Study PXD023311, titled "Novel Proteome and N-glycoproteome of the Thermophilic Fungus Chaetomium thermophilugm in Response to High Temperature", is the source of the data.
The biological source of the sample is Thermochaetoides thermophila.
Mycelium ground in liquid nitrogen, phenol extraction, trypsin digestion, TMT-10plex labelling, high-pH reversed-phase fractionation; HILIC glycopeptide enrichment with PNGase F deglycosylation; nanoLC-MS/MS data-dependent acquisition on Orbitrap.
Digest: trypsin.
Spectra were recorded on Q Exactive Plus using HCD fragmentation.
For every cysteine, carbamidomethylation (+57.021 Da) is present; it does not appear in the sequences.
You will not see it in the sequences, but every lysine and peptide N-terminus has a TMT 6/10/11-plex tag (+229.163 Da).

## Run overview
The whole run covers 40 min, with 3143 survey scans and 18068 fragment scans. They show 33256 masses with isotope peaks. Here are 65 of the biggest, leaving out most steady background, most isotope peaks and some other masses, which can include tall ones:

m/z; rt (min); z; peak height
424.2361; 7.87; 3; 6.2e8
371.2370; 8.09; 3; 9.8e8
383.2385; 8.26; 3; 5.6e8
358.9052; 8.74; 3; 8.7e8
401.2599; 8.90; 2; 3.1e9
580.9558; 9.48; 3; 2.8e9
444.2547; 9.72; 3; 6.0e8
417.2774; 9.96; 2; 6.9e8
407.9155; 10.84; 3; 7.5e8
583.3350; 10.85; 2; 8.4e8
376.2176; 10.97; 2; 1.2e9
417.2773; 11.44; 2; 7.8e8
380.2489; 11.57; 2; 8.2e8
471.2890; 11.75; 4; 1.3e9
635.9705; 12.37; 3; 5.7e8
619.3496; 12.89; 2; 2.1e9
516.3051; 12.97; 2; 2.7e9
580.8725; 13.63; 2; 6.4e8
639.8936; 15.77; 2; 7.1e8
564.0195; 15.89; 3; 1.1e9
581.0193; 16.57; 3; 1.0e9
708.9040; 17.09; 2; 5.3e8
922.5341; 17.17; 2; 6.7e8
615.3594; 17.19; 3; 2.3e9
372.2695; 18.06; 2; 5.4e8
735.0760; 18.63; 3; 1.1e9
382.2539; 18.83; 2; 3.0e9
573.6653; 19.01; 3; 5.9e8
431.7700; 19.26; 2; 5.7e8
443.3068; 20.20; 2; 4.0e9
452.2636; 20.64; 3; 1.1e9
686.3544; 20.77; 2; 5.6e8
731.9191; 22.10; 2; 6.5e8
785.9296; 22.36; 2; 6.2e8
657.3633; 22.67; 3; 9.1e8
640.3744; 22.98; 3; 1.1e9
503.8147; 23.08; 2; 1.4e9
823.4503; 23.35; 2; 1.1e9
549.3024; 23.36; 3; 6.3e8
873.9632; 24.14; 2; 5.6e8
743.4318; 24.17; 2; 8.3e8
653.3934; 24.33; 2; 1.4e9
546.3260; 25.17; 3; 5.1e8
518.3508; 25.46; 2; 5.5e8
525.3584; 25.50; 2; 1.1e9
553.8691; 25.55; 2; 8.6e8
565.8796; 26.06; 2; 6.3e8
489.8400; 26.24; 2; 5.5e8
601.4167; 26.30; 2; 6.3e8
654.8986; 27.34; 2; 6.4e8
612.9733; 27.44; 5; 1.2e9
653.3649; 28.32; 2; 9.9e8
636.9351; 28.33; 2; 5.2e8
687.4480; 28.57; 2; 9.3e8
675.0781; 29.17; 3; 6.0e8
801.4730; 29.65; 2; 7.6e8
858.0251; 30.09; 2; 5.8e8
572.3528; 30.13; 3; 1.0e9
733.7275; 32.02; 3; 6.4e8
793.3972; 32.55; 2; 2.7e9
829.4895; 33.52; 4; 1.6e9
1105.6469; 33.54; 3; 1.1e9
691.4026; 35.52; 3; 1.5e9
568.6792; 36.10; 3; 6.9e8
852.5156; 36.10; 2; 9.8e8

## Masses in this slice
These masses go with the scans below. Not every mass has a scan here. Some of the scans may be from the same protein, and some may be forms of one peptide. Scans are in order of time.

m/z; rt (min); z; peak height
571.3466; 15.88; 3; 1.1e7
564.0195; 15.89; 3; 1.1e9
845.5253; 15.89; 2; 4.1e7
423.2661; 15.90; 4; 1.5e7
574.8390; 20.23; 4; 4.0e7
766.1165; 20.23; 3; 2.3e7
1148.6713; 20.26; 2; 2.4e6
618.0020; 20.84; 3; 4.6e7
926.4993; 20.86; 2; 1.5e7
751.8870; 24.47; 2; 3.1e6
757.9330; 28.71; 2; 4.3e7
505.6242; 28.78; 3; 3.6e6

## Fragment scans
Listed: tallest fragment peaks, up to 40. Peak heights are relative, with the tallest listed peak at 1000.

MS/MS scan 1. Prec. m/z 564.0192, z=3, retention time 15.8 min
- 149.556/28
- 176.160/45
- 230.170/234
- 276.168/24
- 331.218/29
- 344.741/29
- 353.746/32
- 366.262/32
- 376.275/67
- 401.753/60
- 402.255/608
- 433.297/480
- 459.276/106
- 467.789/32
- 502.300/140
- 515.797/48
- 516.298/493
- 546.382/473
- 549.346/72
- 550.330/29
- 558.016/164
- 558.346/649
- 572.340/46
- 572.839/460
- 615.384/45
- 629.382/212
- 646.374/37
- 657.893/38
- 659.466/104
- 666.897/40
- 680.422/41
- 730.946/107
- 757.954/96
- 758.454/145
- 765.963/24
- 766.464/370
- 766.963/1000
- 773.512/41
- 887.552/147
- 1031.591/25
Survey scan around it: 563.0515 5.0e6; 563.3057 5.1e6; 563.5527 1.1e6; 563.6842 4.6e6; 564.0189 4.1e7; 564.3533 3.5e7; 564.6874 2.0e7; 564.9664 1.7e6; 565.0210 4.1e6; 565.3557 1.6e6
Peak annotations: 376.275 [y1], 433.297 [y2], 546.382 [y3], 659.466 [y4], 773.512 [y5], 887.552 [y6], 680.422 [y8 2+], 331.218 [b1], 344.741 [b2 2+], 402.255 [b3 2+], 459.276 [b4 2+], 1031.591 [b5], 516.298 [b5 2+], 572.839 [b6 2+], 629.382 [b7 2+], 657.893 [b8 2+], 558.016 [p-H2O 3+], 558.346 [p-NH3 3+], 230.170 [cleaved tag]
Candidate peptides:
* TKDNNLLGK: 99%

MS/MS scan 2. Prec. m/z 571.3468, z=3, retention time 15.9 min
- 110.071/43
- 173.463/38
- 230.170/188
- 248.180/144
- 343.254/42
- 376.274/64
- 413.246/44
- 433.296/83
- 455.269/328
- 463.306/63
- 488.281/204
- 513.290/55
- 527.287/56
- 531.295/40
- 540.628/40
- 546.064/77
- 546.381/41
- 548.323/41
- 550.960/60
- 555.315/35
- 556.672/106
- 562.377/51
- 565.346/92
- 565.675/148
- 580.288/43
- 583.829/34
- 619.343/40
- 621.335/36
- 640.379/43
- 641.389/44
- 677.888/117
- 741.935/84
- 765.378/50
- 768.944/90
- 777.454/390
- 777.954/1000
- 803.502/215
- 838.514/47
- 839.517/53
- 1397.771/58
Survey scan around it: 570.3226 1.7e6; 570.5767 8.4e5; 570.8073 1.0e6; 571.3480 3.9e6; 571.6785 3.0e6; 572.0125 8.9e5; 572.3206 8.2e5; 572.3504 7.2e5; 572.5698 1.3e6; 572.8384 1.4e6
Peak annotations: 376.274 [y1], 433.296 [y2], 546.381 [y3], 413.246 [b3 2+], 527.287 [b5 2+], 583.829 [b6 2+], 565.346 [p-H2O 3+], 565.675 [p-NH3 3+], 230.170 [cleaved tag]
Candidate peptides:
* TKDNNLLGK, carrying a sodium ion in place of a proton (+21.982 Da) at an undetermined site: 40%

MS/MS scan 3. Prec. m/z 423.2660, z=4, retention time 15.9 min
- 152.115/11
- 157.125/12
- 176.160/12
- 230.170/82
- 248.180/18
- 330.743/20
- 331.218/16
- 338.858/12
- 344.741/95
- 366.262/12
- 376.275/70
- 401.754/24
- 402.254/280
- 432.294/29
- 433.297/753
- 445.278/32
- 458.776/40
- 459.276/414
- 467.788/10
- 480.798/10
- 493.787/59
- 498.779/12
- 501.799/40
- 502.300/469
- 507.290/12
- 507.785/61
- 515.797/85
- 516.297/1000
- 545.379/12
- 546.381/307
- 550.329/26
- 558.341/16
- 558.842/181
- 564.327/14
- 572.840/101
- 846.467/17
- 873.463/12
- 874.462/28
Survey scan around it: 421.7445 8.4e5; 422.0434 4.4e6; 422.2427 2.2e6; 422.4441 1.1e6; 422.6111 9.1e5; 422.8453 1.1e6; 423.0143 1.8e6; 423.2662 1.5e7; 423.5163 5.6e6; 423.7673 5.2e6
The same neutral mass as scan 1, in a different charge state and at about the same time. Shared peaks include that scan's b2 2+, b3 2+, b4 2+, b5 2+, b6 2+, y1, y2 and y3.
Peak annotations: 376.275 [y1], 433.297 [y2], 546.381 [y3], 331.218 [b1], 344.741 [b2 2+], 402.254 [b3 2+], 459.276 [b4 2+], 516.297 [b5 2+], 572.840 [b6 2+], 507.290 [b5-H2O 2+], 507.785 [b5-NH3 2+], 564.327 [b6-NH3 2+], 230.170 [cleaved tag]
Candidate peptides:
* TKDNNLLGK: 99%

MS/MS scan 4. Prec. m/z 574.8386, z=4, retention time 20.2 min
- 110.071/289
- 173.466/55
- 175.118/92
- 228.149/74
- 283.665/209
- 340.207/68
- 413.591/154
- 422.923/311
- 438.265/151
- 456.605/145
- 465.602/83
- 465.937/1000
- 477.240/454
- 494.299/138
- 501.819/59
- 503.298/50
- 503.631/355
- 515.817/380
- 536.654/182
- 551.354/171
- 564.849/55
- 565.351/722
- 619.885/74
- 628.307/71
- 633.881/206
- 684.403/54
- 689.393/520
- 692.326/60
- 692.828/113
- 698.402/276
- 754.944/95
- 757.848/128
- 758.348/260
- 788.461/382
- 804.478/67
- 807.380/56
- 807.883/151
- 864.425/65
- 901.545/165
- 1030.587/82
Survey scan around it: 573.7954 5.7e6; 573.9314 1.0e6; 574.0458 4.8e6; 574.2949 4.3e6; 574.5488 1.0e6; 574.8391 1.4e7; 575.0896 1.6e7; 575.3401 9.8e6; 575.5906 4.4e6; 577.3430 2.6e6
Peak annotations: 175.118 [y1], 477.240 [y5], 689.393 [y7], 788.461 [y8], 901.545 [y9], 1030.587 [y10], 515.817 [b5 2+], 565.351 [b6 2+], 633.881 [b7 2+], 422.923 [b7 3+], 698.402 [b8 2+], 465.937 [b8 3+], 754.944 [b9 2+], 503.631 [b9 3+], 804.478 [b10 2+], 536.654 [b10 3+], 110.071 [imm. H]
Candidate peptides:
* IDKSQVHEIVLVGGSTR: 99%

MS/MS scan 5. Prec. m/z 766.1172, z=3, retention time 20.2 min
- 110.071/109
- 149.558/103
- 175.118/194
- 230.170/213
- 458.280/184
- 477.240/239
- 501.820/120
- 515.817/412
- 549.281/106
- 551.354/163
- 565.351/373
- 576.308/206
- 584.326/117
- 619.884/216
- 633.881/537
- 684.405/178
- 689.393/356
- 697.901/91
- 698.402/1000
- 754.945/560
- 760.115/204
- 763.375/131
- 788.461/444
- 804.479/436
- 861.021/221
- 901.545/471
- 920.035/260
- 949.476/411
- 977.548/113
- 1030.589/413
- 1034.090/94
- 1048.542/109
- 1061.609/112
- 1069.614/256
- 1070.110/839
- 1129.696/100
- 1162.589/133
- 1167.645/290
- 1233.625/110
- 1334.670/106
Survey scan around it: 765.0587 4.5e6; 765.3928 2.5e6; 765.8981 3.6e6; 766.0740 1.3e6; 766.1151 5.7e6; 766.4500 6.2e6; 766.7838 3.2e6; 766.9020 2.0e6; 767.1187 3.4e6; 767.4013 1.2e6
Same neutral mass as scan 4, at another charge and at about the same time. Recurring here: that scan's b9 2+, b10 2+, y1, y5, y7, y8, y9 and y10.
Peak annotations: 175.118 [y1], 477.240 [y5], 576.308 [y6], 689.393 [y7], 788.461 [y8], 901.545 [y9], 1030.589 [y10], 1167.645 [y11], 584.326 [y11 2+], 920.035 [y15 2+], 977.548 [y16 2+], 458.280 [b2], 515.817 [b5 2+], 1129.696 [b6], 565.351 [b6 2+], 633.881 [b7 2+], 698.402 [b8 2+], 754.945 [b9 2+], 804.479 [b10 2+], 861.021 [b11 2+], 1061.609 [b16 2+], 760.115 [p-H2O 3+], 110.071 [imm. H], 230.170 [cleaved tag]
Candidate peptides:
* IDKSQVHEIVLVGGSTR: 99%

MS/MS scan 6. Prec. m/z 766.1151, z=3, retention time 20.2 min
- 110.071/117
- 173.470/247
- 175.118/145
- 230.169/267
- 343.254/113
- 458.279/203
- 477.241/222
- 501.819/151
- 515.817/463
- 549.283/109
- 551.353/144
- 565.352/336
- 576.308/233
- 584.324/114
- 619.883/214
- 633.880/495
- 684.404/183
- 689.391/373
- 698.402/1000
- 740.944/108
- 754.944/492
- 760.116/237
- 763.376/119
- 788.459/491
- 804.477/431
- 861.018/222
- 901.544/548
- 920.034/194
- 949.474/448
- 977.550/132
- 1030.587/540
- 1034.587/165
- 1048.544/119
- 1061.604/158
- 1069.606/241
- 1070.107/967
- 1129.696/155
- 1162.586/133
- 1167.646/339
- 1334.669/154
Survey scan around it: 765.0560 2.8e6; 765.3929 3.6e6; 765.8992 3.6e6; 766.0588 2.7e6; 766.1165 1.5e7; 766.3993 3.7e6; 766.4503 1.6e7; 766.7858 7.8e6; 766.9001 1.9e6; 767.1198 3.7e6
The same neutral mass as scan 4, at another charge and at about the same time. Shared peaks include that scan's b9 2+, b10 2+, y1, y5, y7, y8, y9 and y10.
Peak annotations: 175.118 [y1], 477.241 [y5], 576.308 [y6], 689.391 [y7], 788.459 [y8], 901.544 [y9], 1030.587 [y10], 1167.646 [y11], 584.324 [y11 2+], 920.034 [y15 2+], 977.550 [y16 2+], 343.254 [b1], 458.279 [b2], 515.817 [b5 2+], 1129.696 [b6], 565.352 [b6 2+], 633.880 [b7 2+], 698.402 [b8 2+], 754.944 [b9 2+], 804.477 [b10 2+], 861.018 [b11 2+], 760.116 [p-H2O 3+], 110.071 [imm. H], 230.169 [cleaved tag]
Candidate peptides:
* IDKSQVHEIVLVGGSTR: 99%

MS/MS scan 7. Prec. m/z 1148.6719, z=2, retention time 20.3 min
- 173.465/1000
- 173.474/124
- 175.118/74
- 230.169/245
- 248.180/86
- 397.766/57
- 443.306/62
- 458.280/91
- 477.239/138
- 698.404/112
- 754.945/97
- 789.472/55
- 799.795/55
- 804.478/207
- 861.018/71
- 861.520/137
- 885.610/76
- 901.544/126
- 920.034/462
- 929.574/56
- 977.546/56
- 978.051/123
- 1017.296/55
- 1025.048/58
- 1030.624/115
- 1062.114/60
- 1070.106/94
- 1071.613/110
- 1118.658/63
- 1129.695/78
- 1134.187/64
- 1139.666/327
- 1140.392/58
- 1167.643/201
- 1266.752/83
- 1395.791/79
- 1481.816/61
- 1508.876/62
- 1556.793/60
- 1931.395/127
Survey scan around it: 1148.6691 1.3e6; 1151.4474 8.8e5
Same neutral mass as scan 5, at another charge and at about the same time. Recurring here: that scan's b10 2+, b11 2+, y1, y5, y9, y11, y15 2+ and y16 2+.
Peak annotations: 175.118 [y1], 477.239 [y5], 901.544 [y9], 1167.643 [y11], 920.034 [y15 2+], 977.546 [y16 2+], 458.280 [b2], 1030.624 [b5], 1129.695 [b6], 1266.752 [b7], 1395.791 [b8], 698.404 [b8 2+], 1508.876 [b9], 754.945 [b9 2+], 804.478 [b10 2+], 861.018 [b11 2+], 1139.666 [p-H2O 2+], 230.169 [cleaved tag], 861.520 [b11 2+ M+1], 978.051 [y16 2+ M+1]
Candidate peptides:
* IDKSQVHEIVLVGGSTR: 99%

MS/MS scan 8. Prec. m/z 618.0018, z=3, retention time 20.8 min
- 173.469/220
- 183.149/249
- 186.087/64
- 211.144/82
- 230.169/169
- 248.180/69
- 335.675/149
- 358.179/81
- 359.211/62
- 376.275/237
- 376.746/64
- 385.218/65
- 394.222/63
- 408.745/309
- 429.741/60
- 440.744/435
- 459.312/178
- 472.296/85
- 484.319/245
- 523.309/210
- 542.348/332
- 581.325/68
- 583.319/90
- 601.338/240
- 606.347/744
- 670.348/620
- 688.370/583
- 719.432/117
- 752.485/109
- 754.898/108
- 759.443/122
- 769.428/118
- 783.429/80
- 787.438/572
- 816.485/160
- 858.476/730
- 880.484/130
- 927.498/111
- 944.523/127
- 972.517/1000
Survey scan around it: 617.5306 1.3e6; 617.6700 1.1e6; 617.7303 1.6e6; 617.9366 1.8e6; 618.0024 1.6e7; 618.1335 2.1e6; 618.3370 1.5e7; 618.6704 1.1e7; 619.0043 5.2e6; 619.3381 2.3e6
Peak annotations: 376.275 [y1], 523.309 [y2], 670.348 [y3], 335.675 [y3 2+], 783.429 [y4], 880.484 [y5], 440.744 [y5 2+], 359.211 [b1], 472.296 [b2], 601.338 [b3], 688.370 [b4], 787.438 [b5], 858.476 [b6], 972.517 [b7], 459.312 [y2-CH4SO], 606.347 [y3-CH4SO], 719.432 [y4-CH4SO], 816.485 [y5-CH4SO], 408.745 [y5-CH4SO 2+], 769.428 [b5-H2O], 759.443 [a5], 944.523 [a7], 183.149 [internal-PI-CO], 186.087 [internal-AN], 211.144 [internal-PI], 358.179 [internal-PIM(ox)], 230.169 [cleaved tag]
Candidate peptides:
* ELESVANPIM(ox)M(ox)K: 99%

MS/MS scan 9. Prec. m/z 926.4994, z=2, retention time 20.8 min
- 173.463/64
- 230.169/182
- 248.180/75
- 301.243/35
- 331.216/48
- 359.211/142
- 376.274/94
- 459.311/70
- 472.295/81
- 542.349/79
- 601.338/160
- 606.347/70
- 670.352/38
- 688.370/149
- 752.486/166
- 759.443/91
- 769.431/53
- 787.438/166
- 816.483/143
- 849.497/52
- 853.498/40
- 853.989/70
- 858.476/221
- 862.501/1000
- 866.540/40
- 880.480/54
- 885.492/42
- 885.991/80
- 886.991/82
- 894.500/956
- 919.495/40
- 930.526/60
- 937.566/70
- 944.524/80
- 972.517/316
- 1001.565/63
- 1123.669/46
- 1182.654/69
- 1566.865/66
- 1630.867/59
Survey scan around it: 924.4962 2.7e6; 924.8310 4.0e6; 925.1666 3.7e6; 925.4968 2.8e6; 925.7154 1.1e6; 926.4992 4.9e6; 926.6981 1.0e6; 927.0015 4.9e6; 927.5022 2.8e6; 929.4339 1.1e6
Same neutral mass as scan 8, at another charge and at about the same time. Recurring here: scan 8's b2, b3, b4, b5, b6, b7, y1 and y5.
Peak annotations: 376.274 [y1], 880.480 [y5], 359.211 [b1], 472.295 [b2], 601.338 [b3], 688.370 [b4], 787.438 [b5], 858.476 [b6], 972.517 [b7], 1182.654 [b9], 459.311 [y2-CH4SO], 606.347 [y3-CH4SO], 816.483 [y5-CH4SO], 930.526 [y6-CH4SO], 1001.565 [y7-CH4SO], 769.431 [b5-H2O], 331.216 [a1], 759.443 [a5], 944.524 [a7], 894.500 [p-CH4SO 2+], 230.169 [cleaved tag]
Candidate peptides:
* ELESVANPIM(ox)M(ox)K: 99%

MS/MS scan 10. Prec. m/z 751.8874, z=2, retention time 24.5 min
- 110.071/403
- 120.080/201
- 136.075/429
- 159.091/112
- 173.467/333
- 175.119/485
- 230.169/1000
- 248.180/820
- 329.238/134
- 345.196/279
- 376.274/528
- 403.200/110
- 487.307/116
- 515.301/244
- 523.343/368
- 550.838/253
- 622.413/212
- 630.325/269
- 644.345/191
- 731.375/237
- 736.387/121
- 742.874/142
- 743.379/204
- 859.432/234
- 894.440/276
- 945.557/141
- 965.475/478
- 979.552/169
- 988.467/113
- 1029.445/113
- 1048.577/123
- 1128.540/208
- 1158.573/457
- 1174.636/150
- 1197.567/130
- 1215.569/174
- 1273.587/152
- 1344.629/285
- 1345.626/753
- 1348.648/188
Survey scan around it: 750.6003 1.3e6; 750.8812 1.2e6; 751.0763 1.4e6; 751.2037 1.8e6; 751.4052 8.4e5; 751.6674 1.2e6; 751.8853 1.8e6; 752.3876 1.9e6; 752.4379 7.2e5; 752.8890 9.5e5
Peak annotations: 175.119 [y1], 859.432 [y7], 988.467 [y8], 1158.573 [y10], 345.196 [b1], 515.301 [b3], 644.345 [b4], 731.375 [b5], 894.440 [b6], 965.475 [b7], 1128.540 [b8], 1215.569 [b9], 1197.567 [b9-H2O], 487.307 [a3], 742.874 [p-H2O 2+], 743.379 [p-NH3 2+], 136.075 [imm. Y], 230.169 [cleaved tag]
Candidate peptides:
* N(deam)GLESYAYSLR: 99%

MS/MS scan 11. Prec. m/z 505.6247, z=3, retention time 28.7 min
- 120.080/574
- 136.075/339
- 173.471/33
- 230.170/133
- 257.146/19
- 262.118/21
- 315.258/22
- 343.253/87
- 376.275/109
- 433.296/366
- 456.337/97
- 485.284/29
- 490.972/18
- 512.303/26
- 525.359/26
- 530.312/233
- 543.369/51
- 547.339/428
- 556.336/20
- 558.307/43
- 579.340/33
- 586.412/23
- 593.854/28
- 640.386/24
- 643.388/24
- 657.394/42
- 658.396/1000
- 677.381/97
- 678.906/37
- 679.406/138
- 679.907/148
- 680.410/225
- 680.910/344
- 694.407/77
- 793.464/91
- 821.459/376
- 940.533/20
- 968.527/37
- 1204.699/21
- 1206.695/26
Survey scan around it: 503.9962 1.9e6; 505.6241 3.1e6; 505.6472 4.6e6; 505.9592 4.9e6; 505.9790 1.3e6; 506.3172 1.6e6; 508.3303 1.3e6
Peak annotations: 376.275 [y1], 433.296 [y2], 547.339 [y3], 694.407 [y4], 343.253 [b1], 456.337 [b2], 543.369 [b3], 658.396 [b4], 821.459 [b5], 968.527 [b6], 530.312 [y3-NH3], 677.381 [y4-NH3], 525.359 [b3-H2O], 640.386 [b4-H2O], 315.258 [a1], 793.464 [a5], 940.533 [a6], 262.118 [internal-FN], 120.080 [imm. F], 136.075 [imm. Y], 230.170 [cleaved tag]
Candidate peptides:
* LISDYFNGK: 99%

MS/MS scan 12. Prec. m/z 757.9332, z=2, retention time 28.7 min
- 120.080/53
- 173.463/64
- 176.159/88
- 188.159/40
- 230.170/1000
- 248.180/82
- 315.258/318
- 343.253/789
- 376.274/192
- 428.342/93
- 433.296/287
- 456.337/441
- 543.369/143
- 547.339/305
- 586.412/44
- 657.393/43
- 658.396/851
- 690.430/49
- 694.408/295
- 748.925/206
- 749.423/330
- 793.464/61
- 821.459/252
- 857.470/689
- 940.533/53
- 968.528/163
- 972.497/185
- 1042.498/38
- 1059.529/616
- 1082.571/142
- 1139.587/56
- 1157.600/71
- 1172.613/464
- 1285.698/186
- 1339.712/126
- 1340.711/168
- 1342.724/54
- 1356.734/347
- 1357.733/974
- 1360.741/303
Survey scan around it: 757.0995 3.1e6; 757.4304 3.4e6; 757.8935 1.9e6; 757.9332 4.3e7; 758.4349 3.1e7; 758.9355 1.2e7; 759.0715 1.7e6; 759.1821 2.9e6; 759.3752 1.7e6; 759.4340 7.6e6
Same neutral mass as scan 11, in a different charge state and at about the same time. Recurring here: that scan's b3, b4, b5, b6, y1, y2, y3 and y4.
Peak annotations: 376.274 [y1], 433.296 [y2], 547.339 [y3], 694.408 [y4], 857.470 [y5], 972.497 [y6], 1059.529 [y7], 1172.613 [y8], 343.253 [b1], 456.337 [b2], 543.369 [b3], 658.396 [b4], 821.459 [b5], 968.528 [b6], 1082.571 [b7], 1139.587 [b8], 1042.498 [y7-NH3], 315.258 [a1], 428.342 [a2], 793.464 [a5], 940.533 [a6], 748.925 [p-H2O 2+], 749.423 [p-NH3 2+], 120.080 [imm. F], 230.170 [cleaved tag]
Candidate peptides:
* LISDYFNGK: 99%

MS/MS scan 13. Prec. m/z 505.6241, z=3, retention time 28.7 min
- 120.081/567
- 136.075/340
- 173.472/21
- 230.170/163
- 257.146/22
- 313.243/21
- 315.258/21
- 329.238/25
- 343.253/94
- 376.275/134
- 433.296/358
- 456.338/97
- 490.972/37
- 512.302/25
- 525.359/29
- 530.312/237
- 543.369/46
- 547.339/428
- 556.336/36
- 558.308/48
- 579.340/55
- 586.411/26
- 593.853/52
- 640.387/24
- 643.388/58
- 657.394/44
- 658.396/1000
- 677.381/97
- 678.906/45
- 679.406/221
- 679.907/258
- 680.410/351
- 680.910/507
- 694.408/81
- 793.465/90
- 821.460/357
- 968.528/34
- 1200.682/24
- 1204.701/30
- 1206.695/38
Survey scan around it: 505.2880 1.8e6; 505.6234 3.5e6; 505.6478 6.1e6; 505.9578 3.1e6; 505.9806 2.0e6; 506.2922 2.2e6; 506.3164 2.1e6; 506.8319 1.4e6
The same neutral mass as scan 12, at another charge and at about the same time. The peaks in common include that scan's b3, b4, b5, b6, y1, y2, y3 and y4.
Peak annotations: 376.275 [y1], 433.296 [y2], 547.339 [y3], 694.408 [y4], 343.253 [b1], 456.338 [b2], 543.369 [b3], 658.396 [b4], 821.460 [b5], 968.528 [b6], 530.312 [y3-NH3], 677.381 [y4-NH3], 525.359 [b3-H2O], 640.387 [b4-H2O], 315.258 [a1], 793.465 [a5], 120.081 [imm. F], 136.075 [imm. Y], 230.170 [cleaved tag]
Candidate peptides:
* LISDYFNGK: 99%

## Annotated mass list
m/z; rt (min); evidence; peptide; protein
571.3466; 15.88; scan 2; TKDNNLLGK with a sodium ion in place of a proton (+21.982 Da) (unlocalised) (only a guess); Heat shock protein 70-like protein (G0RYP6), if the peptide is right
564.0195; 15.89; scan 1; TKDNNLLGK; Heat shock protein 70-like protein (G0RYP6)
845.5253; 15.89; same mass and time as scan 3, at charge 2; TKDNNLLGK; Heat shock protein 70-like protein (G0RYP6)
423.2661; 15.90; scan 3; TKDNNLLGK; Heat shock protein 70-like protein (G0RYP6)
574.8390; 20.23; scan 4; IDKSQVHEIVLVGGSTR; Heat shock protein 70-like protein (G0RYP6)
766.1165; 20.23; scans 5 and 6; IDKSQVHEIVLVGGSTR; Heat shock protein 70-like protein (G0RYP6)
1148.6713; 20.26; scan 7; IDKSQVHEIVLVGGSTR; Heat shock protein 70-like protein (G0RYP6)
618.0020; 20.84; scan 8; ELESVANPIM(ox)M(ox)K; Heat shock protein 70-like protein (G0RYP6)
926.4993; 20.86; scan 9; ELESVANPIM(ox)M(ox)K; Heat shock protein 70-like protein (G0RYP6)
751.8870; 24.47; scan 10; N(deam)GLESYAYSLR; Heat shock protein 70-like protein (G0RYP6)
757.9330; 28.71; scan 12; LISDYFNGK; Heat shock protein 70-like protein (G0RYP6)
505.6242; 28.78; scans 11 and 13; LISDYFNGK; Heat shock protein 70-like protein (G0RYP6)

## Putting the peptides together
- Scans 1, 3, 4, 5, 6, 7, 8, 9, 10, 11, 12 and 13: 5 peptides of Heat shock protein 70-like protein (CTHT_0007430, G0RYP6, Chaetomium thermophilum). These scans cover residues 324-340, 347-355, 449-457, 539-549 and 597-608 of its 649 residues. Scan 2 may belong here too.